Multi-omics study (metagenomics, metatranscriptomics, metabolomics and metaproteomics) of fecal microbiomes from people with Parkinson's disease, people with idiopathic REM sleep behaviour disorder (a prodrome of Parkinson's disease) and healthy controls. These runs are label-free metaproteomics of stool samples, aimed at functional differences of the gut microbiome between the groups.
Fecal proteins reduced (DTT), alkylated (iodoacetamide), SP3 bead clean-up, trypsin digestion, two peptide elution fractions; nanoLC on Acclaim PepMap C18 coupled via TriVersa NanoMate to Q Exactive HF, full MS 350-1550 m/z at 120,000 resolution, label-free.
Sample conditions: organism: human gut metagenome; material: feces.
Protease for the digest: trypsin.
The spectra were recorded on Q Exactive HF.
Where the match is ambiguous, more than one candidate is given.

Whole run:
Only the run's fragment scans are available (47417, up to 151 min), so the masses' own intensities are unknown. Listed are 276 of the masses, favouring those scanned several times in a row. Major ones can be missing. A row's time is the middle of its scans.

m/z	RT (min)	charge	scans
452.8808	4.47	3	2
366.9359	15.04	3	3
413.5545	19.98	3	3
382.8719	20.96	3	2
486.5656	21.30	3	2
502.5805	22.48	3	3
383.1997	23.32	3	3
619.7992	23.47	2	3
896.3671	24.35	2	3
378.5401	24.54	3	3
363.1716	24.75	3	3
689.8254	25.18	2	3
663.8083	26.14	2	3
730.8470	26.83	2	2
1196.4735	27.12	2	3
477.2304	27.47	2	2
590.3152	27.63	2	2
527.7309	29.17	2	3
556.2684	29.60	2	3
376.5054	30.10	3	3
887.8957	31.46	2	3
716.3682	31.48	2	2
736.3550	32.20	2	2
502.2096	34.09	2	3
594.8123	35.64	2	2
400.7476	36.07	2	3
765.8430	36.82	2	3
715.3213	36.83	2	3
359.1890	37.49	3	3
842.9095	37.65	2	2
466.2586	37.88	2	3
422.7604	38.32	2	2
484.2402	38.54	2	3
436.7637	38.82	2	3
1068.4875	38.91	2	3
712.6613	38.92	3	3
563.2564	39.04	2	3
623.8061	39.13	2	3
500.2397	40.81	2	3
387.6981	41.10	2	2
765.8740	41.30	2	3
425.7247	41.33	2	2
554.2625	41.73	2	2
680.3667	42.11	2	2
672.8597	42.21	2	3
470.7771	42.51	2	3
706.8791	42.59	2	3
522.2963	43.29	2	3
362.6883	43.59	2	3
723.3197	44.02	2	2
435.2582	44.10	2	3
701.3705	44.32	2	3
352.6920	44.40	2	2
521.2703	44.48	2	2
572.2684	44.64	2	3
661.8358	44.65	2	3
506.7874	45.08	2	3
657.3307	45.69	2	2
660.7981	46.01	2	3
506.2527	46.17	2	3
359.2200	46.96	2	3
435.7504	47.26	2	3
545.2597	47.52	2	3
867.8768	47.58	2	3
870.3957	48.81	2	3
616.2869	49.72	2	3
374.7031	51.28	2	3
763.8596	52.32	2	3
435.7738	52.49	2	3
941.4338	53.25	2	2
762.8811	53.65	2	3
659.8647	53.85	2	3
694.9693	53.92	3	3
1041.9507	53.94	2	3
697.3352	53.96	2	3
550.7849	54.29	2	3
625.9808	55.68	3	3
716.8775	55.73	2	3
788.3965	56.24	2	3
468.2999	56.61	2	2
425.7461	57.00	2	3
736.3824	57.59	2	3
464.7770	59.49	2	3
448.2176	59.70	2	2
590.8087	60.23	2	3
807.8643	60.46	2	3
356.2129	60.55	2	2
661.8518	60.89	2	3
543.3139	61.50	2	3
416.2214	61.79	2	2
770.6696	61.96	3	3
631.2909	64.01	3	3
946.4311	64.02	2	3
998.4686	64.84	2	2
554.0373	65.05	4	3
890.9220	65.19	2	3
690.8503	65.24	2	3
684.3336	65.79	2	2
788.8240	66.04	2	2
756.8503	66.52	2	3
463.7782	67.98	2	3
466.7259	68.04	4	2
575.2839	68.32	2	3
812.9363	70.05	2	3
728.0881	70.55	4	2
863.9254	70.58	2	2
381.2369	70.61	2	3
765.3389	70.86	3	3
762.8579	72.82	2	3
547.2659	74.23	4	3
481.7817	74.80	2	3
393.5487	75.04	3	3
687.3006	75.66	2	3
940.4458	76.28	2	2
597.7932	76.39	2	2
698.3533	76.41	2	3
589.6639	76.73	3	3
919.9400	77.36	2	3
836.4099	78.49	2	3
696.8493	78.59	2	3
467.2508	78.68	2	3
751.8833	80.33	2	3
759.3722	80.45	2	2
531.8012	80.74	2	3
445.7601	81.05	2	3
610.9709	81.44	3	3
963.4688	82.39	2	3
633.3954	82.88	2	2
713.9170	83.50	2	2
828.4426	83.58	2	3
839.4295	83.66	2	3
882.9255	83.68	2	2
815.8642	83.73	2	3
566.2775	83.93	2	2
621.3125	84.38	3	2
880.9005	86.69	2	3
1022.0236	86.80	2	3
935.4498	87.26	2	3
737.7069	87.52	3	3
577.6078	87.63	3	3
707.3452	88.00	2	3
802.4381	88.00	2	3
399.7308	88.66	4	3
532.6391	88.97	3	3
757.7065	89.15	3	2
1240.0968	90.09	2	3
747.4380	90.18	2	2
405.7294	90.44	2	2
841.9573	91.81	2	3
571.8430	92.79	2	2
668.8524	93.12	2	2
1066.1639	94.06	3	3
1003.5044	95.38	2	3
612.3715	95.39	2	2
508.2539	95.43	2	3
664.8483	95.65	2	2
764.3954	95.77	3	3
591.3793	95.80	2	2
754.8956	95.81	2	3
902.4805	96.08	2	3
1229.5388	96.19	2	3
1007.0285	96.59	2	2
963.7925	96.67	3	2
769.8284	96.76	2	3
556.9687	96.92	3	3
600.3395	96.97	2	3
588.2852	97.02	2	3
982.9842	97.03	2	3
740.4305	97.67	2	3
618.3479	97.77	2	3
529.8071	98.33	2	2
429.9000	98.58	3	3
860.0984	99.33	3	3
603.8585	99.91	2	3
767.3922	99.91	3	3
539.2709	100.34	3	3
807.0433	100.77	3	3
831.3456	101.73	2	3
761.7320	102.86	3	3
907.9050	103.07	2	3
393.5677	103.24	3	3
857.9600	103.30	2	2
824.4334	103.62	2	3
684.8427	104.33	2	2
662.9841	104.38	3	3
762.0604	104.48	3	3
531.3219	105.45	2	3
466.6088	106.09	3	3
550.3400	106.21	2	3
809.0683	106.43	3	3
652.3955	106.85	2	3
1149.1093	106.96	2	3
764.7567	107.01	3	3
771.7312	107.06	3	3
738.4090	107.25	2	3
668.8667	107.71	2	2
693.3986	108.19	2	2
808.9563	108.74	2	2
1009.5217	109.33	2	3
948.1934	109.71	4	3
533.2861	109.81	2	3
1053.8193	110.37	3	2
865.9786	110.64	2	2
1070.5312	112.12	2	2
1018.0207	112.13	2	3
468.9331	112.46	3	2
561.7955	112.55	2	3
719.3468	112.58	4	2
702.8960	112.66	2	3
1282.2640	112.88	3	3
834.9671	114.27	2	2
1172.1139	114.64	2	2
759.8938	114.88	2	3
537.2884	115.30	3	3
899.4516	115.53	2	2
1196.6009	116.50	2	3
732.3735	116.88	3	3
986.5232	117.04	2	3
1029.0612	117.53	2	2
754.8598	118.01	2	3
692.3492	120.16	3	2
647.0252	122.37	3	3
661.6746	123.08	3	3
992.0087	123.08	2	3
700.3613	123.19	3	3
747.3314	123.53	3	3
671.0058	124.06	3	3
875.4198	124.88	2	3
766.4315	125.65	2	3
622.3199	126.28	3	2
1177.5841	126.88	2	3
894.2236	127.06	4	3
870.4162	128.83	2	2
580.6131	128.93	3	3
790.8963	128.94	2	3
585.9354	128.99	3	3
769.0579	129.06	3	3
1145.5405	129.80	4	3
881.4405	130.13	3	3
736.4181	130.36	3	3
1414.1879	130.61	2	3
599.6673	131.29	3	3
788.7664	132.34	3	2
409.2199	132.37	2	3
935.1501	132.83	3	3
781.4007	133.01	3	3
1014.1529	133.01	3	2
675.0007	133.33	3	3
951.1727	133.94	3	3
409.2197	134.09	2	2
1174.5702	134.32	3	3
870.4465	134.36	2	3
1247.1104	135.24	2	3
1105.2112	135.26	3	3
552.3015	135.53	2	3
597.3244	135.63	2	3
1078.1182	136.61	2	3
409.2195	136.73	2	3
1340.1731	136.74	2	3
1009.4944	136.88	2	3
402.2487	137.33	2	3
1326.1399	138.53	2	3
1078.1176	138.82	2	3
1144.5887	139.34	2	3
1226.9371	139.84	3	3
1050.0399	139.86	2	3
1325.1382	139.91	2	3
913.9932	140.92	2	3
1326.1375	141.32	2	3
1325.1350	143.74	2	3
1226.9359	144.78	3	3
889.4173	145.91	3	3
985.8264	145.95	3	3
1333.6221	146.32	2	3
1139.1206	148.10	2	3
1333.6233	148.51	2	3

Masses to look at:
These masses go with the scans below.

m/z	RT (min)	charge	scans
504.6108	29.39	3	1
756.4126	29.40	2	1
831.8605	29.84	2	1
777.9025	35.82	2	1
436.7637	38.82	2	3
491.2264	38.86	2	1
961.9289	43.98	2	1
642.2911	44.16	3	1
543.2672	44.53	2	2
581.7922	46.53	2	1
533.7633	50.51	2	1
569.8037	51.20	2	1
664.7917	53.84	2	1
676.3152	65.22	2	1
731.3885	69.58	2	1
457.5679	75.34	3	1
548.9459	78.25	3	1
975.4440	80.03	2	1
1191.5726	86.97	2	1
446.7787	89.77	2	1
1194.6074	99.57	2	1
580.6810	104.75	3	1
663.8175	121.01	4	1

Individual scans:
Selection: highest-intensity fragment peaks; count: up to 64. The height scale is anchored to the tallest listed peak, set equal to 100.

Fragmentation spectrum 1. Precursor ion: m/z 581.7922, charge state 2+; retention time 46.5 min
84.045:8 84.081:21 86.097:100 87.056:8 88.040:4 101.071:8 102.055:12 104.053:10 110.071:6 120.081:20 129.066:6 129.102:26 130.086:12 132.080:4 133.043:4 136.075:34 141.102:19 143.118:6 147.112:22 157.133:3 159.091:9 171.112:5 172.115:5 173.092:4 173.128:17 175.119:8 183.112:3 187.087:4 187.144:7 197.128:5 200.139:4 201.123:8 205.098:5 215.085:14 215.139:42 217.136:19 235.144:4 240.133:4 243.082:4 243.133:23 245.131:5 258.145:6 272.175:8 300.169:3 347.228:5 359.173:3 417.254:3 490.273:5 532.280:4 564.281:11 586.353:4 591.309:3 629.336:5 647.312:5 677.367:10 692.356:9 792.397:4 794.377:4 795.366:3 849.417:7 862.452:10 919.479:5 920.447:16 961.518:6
Peak identities: y1 (147.112); y3 (347.228); y5 (564.281); y6 (677.367); y7 (792.397); y8 (849.417); y9 (920.447); b2 (243.133); y1-H2O (129.102); y1-NH3 (130.086); a2 (215.139); Imm-E-H2O (84.045); Imm-K-NH3 (84.081); Imm-L/I (86.097); Imm-D (88.040); Imm-E (102.055); Imm-C(cam) (133.043)
Candidate: LEAGDIGC(+57.02)TVK [0.99]
Likely also present: MLNITTGAQSK [z=2] - b2 (245.131); b3 (359.173); y6 (591.309); y7 (692.356); y9 (919.479)

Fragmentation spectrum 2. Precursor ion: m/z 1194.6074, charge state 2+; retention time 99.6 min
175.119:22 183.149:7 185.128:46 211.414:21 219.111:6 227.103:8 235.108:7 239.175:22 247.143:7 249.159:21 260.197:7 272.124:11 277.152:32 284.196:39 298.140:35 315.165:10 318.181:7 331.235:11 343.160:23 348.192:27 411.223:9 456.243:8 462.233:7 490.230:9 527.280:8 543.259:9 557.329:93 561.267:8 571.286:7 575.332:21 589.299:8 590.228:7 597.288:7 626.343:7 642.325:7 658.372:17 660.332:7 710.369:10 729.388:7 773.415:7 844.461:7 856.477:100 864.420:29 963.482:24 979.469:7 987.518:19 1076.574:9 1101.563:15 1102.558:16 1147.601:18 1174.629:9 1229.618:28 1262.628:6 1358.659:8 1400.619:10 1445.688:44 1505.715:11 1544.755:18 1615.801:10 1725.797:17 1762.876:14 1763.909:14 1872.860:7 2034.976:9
Peak identities: y2 (260.197); y3 (331.235); y5 (557.329); y6 (658.372); y8 (856.477); y9 (987.518); y10 (1101.563); y12 (1229.618); y13 (1358.659); y14 (1445.688); y15 (1544.755); y16 (1615.801); y17 (1762.876); y22++ (1102.558); b2 (185.128); b3 (284.196); b6 (527.280); b7 (626.343); b8 (773.415); b9 (844.461); int. FA (219.111); int. PE (227.103); int. VF (247.143); int. N(+0.98)GV (272.124); int. PEA (298.140); int. VFA (318.181); int. VAN(+0.98)G (343.160); int. PEAI (411.223); int. PTTPEA (597.288)
Candidate: ALVAN(+0.98)GVFAVSEGANMPTTPEAIK [0.95]

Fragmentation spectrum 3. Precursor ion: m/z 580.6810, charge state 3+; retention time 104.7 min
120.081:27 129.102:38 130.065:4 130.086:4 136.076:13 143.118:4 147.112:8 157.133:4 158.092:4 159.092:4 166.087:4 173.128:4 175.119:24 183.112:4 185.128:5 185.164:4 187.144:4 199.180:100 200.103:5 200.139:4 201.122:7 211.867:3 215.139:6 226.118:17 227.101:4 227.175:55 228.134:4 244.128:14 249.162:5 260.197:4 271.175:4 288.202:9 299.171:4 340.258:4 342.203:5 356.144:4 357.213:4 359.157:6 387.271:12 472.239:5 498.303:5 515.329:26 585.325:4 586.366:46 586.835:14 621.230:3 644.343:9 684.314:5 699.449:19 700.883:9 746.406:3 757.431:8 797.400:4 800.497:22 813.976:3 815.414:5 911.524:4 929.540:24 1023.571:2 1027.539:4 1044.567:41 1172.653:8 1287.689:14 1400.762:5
Peak identities: y1 (175.119); y2 (288.202); y3 (387.271); y4 (515.329); y5 (586.366); y6 (699.449); y7 (800.497); y8 (929.540); y9 (1044.567); y10 (1172.653); y10++ (586.835); y11 (1287.689); y11++ (644.343); y12 (1400.762); y12++ (700.883); y13++ (757.431); y14++ (813.976); b2 (227.175); b3 (340.258); y1-NH3 (158.092); y2-NH3 (271.175); y4-NH3 (498.303); y8-H2O (911.524); y9-NH3 (1027.539); b9-H2O (1023.571); a2 (199.180); int. LA-CO (157.133); int. LA (185.128); int. TL-CO (187.144); int. AQ (200.103); int. QV-CO (200.139); int. TL (215.139); int. QV (228.134); int. DK (244.128); int. AQV (299.171); int. ILD (342.203); int. LDK (357.213); int. DKD (359.157); int. LDKD (472.239)
Candidate: ILILDKDETLAQVLR [0.99]

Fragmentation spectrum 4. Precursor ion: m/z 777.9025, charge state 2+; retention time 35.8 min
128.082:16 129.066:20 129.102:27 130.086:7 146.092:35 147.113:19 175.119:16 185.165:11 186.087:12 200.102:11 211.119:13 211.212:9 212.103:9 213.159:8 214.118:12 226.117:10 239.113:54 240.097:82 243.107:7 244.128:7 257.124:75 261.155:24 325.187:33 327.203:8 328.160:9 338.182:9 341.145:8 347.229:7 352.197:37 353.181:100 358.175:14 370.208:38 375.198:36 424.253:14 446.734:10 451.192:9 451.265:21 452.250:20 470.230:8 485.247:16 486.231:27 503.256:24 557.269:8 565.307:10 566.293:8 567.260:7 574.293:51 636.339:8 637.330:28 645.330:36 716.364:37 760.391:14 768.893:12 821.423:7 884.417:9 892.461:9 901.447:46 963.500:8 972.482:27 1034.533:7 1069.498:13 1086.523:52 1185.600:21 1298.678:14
Peak identities: y1 (147.113); y2 (261.155); y3 (375.198); y4 (503.256); y5 (574.293); y6 (645.330); y7 (716.364); y9 (901.447); y10 (972.482); y11 (1086.523); y12 (1185.600); y13 (1298.678); b2 (257.124); b3 (370.208); y1-H2O (129.102); y1-NH3 (130.086); y2-NH3 (244.128); y3-NH3 (358.175); y4-H2O (485.247); y4-NH3 (486.231); y5-NH3 (557.269); y9-NH3 (884.417); y11-NH3 (1069.498); b2-H2O (239.113); b2-NH3 (240.097); b3-H2O (352.197); b3-NH3 (353.181); b4-H2O (451.265); b4-NH3 (452.250); b5-H2O (565.307); b5-NH3 (566.293); b6-H2O (636.339); b6-NH3 (637.330); b8-H2O (821.423); b9-H2O (892.461); b10-H2O (963.500); b11-H2O (1034.533); prec-H2O++ (768.893); int. AG (129.066); int. LV-CO (185.165); int. NA (186.087); int. QA (200.102); int. LV (213.159); int. VN (214.118); int. QN (243.107); int. LVN (327.203); int. AGQA (328.160)
Candidate: QQLVNAGQAAAQNNK [0.99]

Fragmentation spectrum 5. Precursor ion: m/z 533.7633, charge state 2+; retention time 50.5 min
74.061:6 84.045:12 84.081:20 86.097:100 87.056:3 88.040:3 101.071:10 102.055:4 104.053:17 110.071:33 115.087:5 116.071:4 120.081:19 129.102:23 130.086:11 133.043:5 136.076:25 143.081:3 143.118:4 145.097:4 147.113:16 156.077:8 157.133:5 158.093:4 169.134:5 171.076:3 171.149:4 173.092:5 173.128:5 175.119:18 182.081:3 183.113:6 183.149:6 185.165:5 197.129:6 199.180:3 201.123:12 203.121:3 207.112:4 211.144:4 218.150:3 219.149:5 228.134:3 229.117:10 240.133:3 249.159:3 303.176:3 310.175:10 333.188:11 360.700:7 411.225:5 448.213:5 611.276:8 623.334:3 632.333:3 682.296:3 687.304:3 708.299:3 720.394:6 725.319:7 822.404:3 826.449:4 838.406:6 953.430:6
Peak identities: y1 (175.119); y3 (333.188); y4 (448.213); y5 (611.276); y6 (725.319); y7 (838.406); y8 (953.430); b2 (229.117); y1-NH3 (158.093); y6-NH3 (708.299); a2 (201.123); Imm-L/I (86.097); Imm-N (87.056); Imm-D (88.040); Imm-Y (136.076)
Candidate: IDLNYDSAR [0.98]

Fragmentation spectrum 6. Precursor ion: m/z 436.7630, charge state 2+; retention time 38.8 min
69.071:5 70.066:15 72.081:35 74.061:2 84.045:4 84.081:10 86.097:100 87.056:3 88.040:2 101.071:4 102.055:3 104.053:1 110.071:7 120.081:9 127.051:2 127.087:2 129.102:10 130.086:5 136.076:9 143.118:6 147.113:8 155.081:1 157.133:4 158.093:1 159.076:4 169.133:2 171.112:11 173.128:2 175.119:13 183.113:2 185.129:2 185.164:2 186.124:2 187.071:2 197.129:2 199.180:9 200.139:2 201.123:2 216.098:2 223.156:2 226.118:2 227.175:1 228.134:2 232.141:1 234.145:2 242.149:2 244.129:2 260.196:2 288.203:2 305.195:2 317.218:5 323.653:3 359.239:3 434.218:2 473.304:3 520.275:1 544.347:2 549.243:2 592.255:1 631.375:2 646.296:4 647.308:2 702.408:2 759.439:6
Peak identities: y1 (147.113); y2 (260.196); y3 (317.218); y5 (473.304); y6 (544.347); y7 (631.375); y8 (702.408); y9 (759.439); b2 (171.112); b3 (242.149); y1-H2O (129.102); y1-NH3 (130.086); a2 (143.118); int. AS (159.076); int. GAS (216.098); int. AGV (228.134); Imm-V (72.081); Imm-K-NH3 (84.081); Imm-L/I (86.097)
Candidate: IGASAGVGLK [0.99]

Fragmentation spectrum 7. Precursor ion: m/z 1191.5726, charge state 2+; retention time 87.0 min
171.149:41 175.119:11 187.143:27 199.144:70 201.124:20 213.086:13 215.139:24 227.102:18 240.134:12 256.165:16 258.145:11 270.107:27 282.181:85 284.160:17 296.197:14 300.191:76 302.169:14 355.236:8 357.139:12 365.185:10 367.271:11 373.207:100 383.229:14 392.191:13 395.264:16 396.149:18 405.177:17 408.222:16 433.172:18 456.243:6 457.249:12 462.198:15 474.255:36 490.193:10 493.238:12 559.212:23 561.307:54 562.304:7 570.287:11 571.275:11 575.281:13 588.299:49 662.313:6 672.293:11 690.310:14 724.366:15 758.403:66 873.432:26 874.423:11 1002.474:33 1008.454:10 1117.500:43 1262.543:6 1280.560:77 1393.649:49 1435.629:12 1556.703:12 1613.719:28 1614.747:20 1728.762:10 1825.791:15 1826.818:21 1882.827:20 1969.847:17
Peak identities: y10 (1002.474); y11 (1117.500); y12 (1280.560); y13 (1393.649); y14 (1556.703); y15 (1613.719); y16 (1728.762); y17 (1825.791); y18 (1882.827); y19 (1969.847); b2 (199.144); b3 (300.191); y12-H2O (1262.543); b3-H2O (282.181); b4-H2O (395.264); a2 (171.149); int. ISG-H2O (240.134); int. ISG (258.145); int. GPD (270.107); int. TIS-H2O (284.160); int. TIS (302.169); int. SGPD (357.139); int. PDGY (433.172)
Candidate: VVTISGPDGYIYDPDGVSGDKID [0.99]

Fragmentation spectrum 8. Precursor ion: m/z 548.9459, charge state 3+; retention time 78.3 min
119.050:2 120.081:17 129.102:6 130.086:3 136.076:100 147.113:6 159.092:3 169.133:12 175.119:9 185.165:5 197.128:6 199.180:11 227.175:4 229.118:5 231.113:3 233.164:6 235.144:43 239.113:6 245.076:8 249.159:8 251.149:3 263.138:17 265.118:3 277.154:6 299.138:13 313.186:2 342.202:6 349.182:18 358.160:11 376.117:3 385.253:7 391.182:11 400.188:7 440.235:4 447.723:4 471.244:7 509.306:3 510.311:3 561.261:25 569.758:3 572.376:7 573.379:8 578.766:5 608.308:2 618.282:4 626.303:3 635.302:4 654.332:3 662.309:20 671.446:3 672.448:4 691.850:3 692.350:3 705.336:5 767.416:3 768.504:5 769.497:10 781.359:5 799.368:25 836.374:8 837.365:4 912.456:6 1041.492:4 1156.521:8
Peak identities: y1 (175.119); y3 (349.182); y5 (561.261); y6 (662.309); y7 (799.368); y7++ (400.188); y8 (912.456); y9 (1041.492); y10 (1156.521); y10++ (578.766); y11++ (635.302); y12++ (691.850); b2 (263.138); y7-H2O (781.359); y7-H2O++ (391.182); y8-H2O++ (447.723); y10-H2O++ (569.758); y11-H2O++ (626.303); a2 (235.144); int. LI-CO (199.180); int. LI (227.175); int. ID (229.118); int. HT (239.113); int. DE (245.076); int. YL-CO (249.159); int. IH (251.149); int. YL (277.154); int. LID (342.202); int. IDE (358.160); int. LIDE (471.244); Imm-Y (136.076); y12++ isotope (692.350)
Candidate: VYLIDEIHTPDSSR [0.99]

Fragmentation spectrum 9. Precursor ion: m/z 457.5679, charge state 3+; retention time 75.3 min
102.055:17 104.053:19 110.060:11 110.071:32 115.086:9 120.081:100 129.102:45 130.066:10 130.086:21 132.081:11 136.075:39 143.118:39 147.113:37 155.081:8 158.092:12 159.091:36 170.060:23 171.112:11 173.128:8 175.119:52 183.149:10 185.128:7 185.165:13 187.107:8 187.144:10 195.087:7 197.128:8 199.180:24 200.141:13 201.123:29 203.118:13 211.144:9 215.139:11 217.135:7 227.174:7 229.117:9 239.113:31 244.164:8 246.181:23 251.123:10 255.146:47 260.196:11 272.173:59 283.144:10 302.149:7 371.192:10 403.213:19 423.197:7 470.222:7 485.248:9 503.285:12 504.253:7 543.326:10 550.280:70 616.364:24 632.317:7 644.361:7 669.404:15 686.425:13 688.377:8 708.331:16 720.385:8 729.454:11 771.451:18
Peak identities: y1 (175.119); y2 (272.173); y3 (403.213); y4 (550.280); y6 (720.385); b2 (239.113); b4 (423.197); b7 (708.331); y1-NH3 (158.092); y2-NH3 (255.146); b5-H2O (504.253); int. PSVEG (470.222); Imm-E (102.055); Imm-M (104.053); Imm-H (110.071); Imm-F (120.081)
Candidate: THPSVEGIFMPR [0.99]

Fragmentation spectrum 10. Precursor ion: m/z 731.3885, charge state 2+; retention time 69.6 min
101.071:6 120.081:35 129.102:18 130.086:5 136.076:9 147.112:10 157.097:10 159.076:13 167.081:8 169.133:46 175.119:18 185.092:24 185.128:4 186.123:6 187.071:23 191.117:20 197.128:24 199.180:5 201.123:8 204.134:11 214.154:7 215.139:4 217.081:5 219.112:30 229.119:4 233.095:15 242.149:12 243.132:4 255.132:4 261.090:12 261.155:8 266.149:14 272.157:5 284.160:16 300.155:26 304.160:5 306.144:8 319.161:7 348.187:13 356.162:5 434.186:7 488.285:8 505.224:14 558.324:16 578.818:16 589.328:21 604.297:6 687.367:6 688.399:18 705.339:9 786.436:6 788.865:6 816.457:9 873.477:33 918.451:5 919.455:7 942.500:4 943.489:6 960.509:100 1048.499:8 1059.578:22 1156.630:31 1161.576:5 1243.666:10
Peak identities: y1 (175.119); y2 (304.160); y4 (488.285); y5 (589.328); y6 (688.399); y7 (816.457); y8 (873.477); y9 (960.509); y10 (1059.578); y11 (1156.630); y11++ (578.818); y12 (1243.666); b2 (219.112); b3 (306.144); y9-H2O (942.500); y9-NH3 (943.489); a2 (191.117); int. SP-CO (157.097); int. AS (159.076); int. SP-H2O (167.081); int. PV-CO (169.133); int. SP (185.092); int. AI (185.128); int. PV (197.128); int. VT (201.123); int. IE-CO (215.139); int. IE (243.132); int. SPV-H2O (266.149); int. SPV (284.160); Imm-Q (101.071); Imm-F (120.081)
Candidate: FASPVSGQVTAIER [0.99]

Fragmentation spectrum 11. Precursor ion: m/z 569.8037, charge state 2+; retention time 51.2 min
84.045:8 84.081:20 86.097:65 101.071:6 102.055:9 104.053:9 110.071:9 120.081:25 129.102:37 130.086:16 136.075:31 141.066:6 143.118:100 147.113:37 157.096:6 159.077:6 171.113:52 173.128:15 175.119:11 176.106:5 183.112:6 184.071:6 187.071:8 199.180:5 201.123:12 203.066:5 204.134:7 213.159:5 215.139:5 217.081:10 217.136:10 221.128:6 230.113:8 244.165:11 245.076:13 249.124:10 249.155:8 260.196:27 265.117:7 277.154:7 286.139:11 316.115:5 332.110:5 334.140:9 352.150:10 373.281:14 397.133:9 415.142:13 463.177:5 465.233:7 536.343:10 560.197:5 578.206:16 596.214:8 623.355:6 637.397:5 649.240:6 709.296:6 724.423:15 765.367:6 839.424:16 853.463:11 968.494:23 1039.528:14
Peak identities: y1 (147.113); y2 (260.196); y3 (373.281); y4 (536.343); y5 (637.397); y6 (724.423); y7 (853.463); y8 (968.494); y9 (1039.528); b2 (171.113); b3 (286.139); y1-H2O (129.102); y1-NH3 (130.086); a2 (143.118); int. AD-CO (159.077); int. AD (187.071); int. ES (217.081); int. DE (245.076); int. TY (265.117); int. YI (277.154); int. ADE (316.115); int. DES (332.110); int. STY-H2O (334.140); int. STY (352.150); int. STYI (465.233); Imm-E-H2O (84.045); Imm-K-NH3 (84.081); Imm-L/I (86.097); Imm-E (102.055); Imm-Y (136.075)
Candidate: VADESTYIIK [0.99]

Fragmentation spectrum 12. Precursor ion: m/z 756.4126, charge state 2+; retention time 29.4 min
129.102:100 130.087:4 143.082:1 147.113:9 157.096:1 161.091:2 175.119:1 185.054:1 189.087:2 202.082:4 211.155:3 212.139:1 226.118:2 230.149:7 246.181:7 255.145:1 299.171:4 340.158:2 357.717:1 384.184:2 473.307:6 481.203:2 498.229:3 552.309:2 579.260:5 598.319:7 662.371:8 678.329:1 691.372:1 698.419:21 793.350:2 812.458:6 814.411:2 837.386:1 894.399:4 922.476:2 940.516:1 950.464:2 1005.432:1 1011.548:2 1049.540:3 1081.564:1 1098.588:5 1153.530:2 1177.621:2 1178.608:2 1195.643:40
Peak identities: y1 (147.113); y2 (246.181); y5 (473.307); y7 (698.419); y8 (812.458); y9 (940.516); y10 (1011.548); y11 (1098.588); y12 (1195.643); y12++ (598.319); y13++ (662.371); b2 (189.087); b8 (814.411); y1-H2O (129.102); y1-NH3 (130.087); y11-NH3 (1081.564); y12-H2O (1177.621); y12-NH3 (1178.608); b3-H2O (299.171); a2 (161.091); int. TK-H2O (212.139); int. PQ (226.118); int. TK (230.149); int. PSAQ (384.184); int. PSAQN (498.229); int. PQGGIV (552.309)
Candidate: STKPSAQNPQGGIVK [0.99]

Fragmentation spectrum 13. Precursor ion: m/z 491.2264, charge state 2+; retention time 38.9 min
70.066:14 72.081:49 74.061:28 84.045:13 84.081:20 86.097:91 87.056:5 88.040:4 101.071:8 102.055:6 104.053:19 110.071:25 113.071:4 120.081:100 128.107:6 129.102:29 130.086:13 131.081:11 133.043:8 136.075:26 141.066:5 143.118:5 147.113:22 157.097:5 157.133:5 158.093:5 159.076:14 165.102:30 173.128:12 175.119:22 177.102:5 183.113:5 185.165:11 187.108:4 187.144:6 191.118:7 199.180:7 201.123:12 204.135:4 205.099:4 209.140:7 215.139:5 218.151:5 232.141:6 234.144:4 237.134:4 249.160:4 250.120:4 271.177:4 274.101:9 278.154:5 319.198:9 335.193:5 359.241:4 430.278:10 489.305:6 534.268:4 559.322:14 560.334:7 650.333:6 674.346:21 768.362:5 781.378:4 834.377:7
Peak identities: y1 (175.119); y3 (359.241); y4 (430.278); y5 (559.322); y6 (674.346); y7 (834.377); y1-NH3 (158.093); y2-NH3 (271.177); Imm-E-H2O (84.045); Imm-L/I (86.097); Imm-D (88.040); Imm-E (102.055); Imm-F (120.081); Imm-C(cam) (133.043)
Candidate: FC(+57.02)DEAAIR [0.99]

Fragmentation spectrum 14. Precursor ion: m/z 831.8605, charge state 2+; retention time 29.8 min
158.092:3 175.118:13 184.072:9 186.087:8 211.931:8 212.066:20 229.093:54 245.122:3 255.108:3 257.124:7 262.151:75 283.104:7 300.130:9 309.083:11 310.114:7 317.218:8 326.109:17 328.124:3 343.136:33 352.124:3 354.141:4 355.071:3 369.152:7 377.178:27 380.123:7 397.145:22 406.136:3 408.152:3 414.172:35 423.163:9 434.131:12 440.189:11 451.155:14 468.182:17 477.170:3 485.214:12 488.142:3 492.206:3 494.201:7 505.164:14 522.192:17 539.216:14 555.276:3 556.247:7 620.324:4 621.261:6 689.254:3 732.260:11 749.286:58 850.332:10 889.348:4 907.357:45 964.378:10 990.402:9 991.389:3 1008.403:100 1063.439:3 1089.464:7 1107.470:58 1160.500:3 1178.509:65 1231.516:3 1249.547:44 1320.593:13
Peak identities: y1 (175.118); y2 (262.151); y3 (377.178); y4 (492.206); y6 (749.286); y7 (850.332); y8 (907.357); y9 (1008.403); y10 (1107.470); y11 (1178.509); y12 (1249.547); y13 (1320.593); b2 (229.093); b3 (343.136); b4 (414.172); b5 (485.214); b6 (556.247); y1-NH3 (158.092); y2-NH3 (245.122); y6-NH3 (732.260); y8-H2O (889.348); y9-H2O (990.402); y10-H2O (1089.464); y11-H2O (1160.500); b2-NH3 (212.066); b3-NH3 (326.109); b4-NH3 (397.145); b5-NH3 (468.182); b6-NH3 (539.216); int. NA (186.087); int. NAA (257.124); int. NNA (300.130); int. PC(+57.02)DD (488.142)
Candidate: NNNAAAVTGTPC(+57.02)DDSR [0.99]

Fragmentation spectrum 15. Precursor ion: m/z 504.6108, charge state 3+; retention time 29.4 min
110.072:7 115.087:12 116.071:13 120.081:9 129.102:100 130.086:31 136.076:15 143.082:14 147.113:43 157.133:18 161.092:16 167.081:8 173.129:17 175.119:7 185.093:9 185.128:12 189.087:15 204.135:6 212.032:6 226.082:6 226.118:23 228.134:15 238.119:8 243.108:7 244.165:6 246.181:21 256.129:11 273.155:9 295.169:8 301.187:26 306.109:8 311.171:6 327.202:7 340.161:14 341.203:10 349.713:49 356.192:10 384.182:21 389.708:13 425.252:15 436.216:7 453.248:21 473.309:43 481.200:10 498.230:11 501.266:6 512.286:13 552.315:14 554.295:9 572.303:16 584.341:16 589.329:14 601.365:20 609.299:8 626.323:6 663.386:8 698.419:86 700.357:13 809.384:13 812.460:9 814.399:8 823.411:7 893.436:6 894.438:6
The same neutral mass as scan 12, at another charge and at about the same time. Shared peaks include scan 12's b2, b8, y1, y2, y5, y7 and y8.
Peak identities: y1 (147.113); y2 (246.181); y5 (473.309); y6 (601.365); y6++ (301.187); y7 (698.419); y7++ (349.713); y8 (812.460); b2 (189.087); b5 (501.266); b6 (572.303); b7 (700.357); b8 (814.399); y1-H2O (129.102); y1-NH3 (130.086); y6-NH3 (584.341); y7-NH3++ (341.203); b6-H2O (554.295); b9-NH3 (894.438); a2 (161.092); int. PS-H2O (167.081); int. PS (185.093); int. PQ (226.118); int. GGI (228.134); int. PSA-H2O (238.119); int. QN (243.108); int. PSA (256.129); int. TKP (327.202); int. QNP (340.161); int. QGGI (356.192); int. PQGGI (453.248); int. PSAQN (498.230); int. PQGGIV (552.315)
Candidate: STKPSAQNPQGGIVK [0.99]

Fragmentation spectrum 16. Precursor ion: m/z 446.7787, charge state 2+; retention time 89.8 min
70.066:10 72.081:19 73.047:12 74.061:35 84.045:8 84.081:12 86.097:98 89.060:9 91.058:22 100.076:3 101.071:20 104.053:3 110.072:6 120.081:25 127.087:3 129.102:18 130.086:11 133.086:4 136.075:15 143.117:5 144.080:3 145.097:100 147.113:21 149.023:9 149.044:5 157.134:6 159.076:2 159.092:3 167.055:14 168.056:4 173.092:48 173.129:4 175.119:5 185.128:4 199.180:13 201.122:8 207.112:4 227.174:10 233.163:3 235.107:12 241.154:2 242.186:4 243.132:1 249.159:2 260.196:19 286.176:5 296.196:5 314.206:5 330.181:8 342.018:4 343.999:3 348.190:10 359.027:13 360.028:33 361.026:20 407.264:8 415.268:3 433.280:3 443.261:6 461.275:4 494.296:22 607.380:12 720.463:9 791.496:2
Peak identities: y1 (147.113); y2 (260.196); y3 (407.264); y4 (494.296); y5 (607.380); y6 (720.463); y7 (791.496); b2 (173.092); b3 (286.176); y1-H2O (129.102); y1-NH3 (130.086); y2-H2O (242.186); a1 (74.061); a2 (145.097); int. AL-CO (157.134); int. IS-CO (173.129); int. AL (185.128); int. LI-CO (199.180); int. IS (201.122); int. SF-CO (207.112); int. LI (227.174); int. SF (235.107); int. LIS-H2O (296.196); int. LIS (314.206); int. ISF-H2O (330.181); int. ISF (348.190); int. LISF (461.275); Imm-K-NH3 (84.081); Imm-L/I (86.097); Imm-F (120.081)
Candidate: TALISFLK [0.99]

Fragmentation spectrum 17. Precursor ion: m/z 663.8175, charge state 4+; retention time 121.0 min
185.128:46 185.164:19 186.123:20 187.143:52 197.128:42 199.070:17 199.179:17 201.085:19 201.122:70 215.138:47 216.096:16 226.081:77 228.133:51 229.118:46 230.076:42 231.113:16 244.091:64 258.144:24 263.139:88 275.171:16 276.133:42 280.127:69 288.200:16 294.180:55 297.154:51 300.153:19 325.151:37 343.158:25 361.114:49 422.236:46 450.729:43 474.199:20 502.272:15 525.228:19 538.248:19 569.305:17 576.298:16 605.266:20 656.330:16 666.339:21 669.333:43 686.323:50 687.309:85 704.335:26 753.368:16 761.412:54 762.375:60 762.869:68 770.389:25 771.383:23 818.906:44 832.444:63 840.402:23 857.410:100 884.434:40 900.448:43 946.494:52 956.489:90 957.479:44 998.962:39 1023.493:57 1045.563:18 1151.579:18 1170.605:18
Peak identities: y2 (294.180); y4 (538.248); y5 (666.339); y8 (1023.493); y9 (1151.579); y9++ (576.298); y10++ (669.333); y12++ (762.375); y13++ (818.906); y14++ (884.434); y16++ (998.962); b2 (244.091); b3 (343.158); b6 (656.330); y6-H2O (761.412); y12-H2O++ (753.368); b2-H2O (226.081); b3-H2O (325.151); b5-H2O (525.228); a2 (216.096); int. VEA (300.153); int. NDM (361.114); int. LNDM (474.199)
Candidate: ENVEALNDMIADWKDELKDEFK [0.99]

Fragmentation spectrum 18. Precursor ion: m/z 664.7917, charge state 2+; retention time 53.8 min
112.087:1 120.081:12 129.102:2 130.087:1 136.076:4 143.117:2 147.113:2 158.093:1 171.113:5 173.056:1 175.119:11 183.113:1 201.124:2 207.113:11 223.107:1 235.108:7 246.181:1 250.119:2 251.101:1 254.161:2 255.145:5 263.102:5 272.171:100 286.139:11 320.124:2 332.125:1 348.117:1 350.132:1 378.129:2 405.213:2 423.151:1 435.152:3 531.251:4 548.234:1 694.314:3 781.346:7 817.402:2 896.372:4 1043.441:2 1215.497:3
Peak identities: y1 (175.119); y2 (272.171); y5 (531.251); y6 (694.314); y7 (781.346); y8 (896.372); y9 (1043.441); y11 (1215.497); b2 (171.113); b3 (286.139); b5 (548.234); y1-NH3 (158.093); y2-H2O (254.161); y2-NH3 (255.145); a2 (143.117); int. GD (173.056); int. SY-CO (223.107); int. DF-CO (235.108); int. SY (251.101); int. DF (263.102); int. GDF (320.124); int. FDS-H2O (332.125); int. FDS (350.132); int. DFD (378.129); int. DSYG (423.151); int. GDFD (435.152); Imm-R-NH3 (112.087); Imm-F (120.081); Imm-Y (136.076)
Candidate: IGDFDSYGSDPR [0.99]

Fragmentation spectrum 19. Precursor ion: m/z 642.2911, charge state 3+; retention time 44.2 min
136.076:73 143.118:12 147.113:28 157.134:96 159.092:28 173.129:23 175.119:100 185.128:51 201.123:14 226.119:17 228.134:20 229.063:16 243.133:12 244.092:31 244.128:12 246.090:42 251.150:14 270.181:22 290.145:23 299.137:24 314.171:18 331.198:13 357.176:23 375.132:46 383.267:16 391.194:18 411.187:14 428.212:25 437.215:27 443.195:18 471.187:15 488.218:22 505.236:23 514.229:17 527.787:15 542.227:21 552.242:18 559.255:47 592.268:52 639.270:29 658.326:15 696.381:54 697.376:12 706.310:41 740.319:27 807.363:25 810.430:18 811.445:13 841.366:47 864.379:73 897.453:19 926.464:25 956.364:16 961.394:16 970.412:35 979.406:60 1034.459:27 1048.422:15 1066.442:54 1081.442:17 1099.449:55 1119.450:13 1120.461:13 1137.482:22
Peak identities: y1 (175.119); y2 (290.145); y3 (391.194); y4 (505.236); y5 (592.268); y6 (706.310); y7 (807.363); y8 (864.379); b2 (246.090); b3 (375.132); b4 (488.218); b5 (559.255); y9-NH3 (961.394); b2-NH3 (229.063); b4-NH3 (471.187); b5-NH3 (542.227); int. ELA (314.171); int. NEL (357.176); int. NELA (428.212)
Candidate: MNELATQSANGTNSNTDR at M+1 [0.85]

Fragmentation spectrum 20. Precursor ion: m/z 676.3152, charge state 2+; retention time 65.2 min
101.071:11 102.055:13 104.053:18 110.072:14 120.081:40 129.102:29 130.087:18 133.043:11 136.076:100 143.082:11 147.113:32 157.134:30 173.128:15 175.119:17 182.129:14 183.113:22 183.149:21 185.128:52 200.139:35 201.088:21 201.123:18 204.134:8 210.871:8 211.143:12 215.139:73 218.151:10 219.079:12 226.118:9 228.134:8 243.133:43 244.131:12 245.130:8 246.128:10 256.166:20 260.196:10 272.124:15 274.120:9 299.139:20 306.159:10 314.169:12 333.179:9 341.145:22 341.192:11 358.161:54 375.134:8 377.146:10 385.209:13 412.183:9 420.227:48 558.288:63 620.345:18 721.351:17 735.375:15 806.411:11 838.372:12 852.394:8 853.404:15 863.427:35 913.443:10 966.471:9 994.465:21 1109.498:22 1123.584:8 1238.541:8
Peak identities: y1 (147.113); y2 (260.196); y3 (420.227); y5 (620.345); y6 (735.375); y7 (806.411); y8 (863.427); y9 (994.465); y10 (1109.498); y11 (1238.541); b2 (243.133); b3 (358.161); y1-H2O (129.102); y1-NH3 (130.087); a2 (215.139); int. DMGA (375.134); Imm-E (102.055); Imm-M (104.053); Imm-C(cam) (133.043)
Candidate: IEDMGADSIC(+57.02)IK [0.99]
Likely also present: IAAEIMYPGADAK [z=2] - b2 (185.128); y2 (218.151); b3 (256.166); y3 (333.179); b4 (385.209); y6 (558.288); y7 (721.351); y8 (852.394)

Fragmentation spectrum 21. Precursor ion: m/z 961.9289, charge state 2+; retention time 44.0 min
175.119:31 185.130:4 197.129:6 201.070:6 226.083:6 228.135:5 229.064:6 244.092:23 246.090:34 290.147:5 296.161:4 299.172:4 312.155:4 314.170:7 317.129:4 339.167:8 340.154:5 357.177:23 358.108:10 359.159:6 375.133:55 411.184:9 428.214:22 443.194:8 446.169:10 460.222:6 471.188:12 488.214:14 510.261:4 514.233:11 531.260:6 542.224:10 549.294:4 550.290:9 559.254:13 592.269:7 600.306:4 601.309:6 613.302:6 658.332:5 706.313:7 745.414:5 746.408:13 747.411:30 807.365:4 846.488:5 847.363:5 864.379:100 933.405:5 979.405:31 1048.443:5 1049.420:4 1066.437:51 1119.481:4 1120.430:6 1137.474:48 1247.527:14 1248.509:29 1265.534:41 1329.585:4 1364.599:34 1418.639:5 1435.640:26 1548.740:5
Peak identities: y1 (175.119); y2 (290.147); y9 (979.405); y10 (1066.437); y11 (1137.474); y12 (1265.534); y13 (1364.599); y14 (1435.640); b2 (246.090); b3 (375.133); b4 (488.214); b5 (559.254); y10-NH3 (1049.420); y12-H2O (1247.527); y12-NH3 (1248.509); b2-NH3 (229.064); b3-NH3 (358.108); b4-NH3 (471.188); b5-NH3 (542.224); a4 (460.222); a5 (531.260); int. LA (185.130); int. NE-H2O (226.083); int. VQ (228.135); int. NE (244.092); int. ELA-H2O (296.161); int. AVQ (299.172); int. ELA (314.170); int. NEL-H2O (339.167); int. NEL (357.177); int. NELA (428.214)
Candidate: MNELAVQASNGTNSDTDR [0.99]

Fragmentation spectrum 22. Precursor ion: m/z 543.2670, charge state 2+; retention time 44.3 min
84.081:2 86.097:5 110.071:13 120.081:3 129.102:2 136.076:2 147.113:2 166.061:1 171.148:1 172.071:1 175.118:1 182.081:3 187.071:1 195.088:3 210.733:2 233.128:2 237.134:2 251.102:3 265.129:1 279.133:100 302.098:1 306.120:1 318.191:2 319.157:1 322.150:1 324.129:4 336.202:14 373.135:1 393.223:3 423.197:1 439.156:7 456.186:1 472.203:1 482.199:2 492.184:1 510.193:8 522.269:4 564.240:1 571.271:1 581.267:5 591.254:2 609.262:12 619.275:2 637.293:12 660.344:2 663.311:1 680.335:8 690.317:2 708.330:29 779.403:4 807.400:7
Peak identities: y1 (182.081); y2 (279.133); b3 (336.202); b4 (393.223); b5 (522.269); b6 (637.293); b7 (708.330); b8 (807.400); b3-H2O (318.191); b7-H2O (690.317); a2 (171.148); a7 (680.335); a8 (779.403); int. GE (187.071); int. HG (195.088); int. VH (237.134); int. GED (302.098); int. HGE-H2O (306.120); int. HGE (324.129); int. GEDA (373.135); int. VHGE (423.197); int. HGED (439.156); Imm-H (110.071); Imm-Y (136.076)
Candidate: VVHGEDAVPY [0.99]

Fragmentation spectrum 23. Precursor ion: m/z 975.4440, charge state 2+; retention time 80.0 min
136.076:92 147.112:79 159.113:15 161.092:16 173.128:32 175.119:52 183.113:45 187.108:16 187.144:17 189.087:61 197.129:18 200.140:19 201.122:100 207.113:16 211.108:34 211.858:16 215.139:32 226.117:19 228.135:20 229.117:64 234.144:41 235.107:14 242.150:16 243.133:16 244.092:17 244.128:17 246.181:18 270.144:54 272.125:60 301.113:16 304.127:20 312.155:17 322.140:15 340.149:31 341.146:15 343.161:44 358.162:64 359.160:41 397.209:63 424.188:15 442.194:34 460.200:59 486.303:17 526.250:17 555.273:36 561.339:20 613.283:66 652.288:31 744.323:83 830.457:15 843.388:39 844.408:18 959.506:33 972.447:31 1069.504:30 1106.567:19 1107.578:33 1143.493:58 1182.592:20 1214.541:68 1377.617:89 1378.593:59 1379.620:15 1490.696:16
Peak identities: no ion series assigned
Candidate: unassigned

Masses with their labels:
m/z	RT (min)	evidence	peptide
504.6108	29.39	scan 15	STKPSAQNPQGGIVK
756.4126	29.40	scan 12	STKPSAQNPQGGIVK
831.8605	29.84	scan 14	NNNAAAVTGTPC(+57.02)DDSR
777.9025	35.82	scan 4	QQLVNAGQAAAQNNK
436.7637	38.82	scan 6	IGASAGVGLK
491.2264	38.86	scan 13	FC(+57.02)DEAAIR
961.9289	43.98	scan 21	MNELAVQASNGTNSDTDR
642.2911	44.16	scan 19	MNELATQSANGTNSNTDR at M+1
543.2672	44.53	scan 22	VVHGEDAVPY
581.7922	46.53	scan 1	LEAGDIGC(+57.02)TVK
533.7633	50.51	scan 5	IDLNYDSAR
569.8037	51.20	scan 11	VADESTYIIK
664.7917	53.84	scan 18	IGDFDSYGSDPR
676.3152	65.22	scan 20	IEDMGADSIC(+57.02)IK
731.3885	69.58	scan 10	FASPVSGQVTAIER
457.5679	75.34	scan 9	THPSVEGIFMPR
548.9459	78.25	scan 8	VYLIDEIHTPDSSR
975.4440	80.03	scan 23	unassigned
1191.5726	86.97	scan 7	VVTISGPDGYIYDPDGVSGDKID
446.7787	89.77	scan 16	TALISFLK
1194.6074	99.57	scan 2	ALVAN(+0.98)GVFAVSEGANMPTTPEAIK
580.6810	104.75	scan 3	ILILDKDETLAQVLR
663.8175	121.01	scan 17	ENVEALNDMIADWKDELKDEFK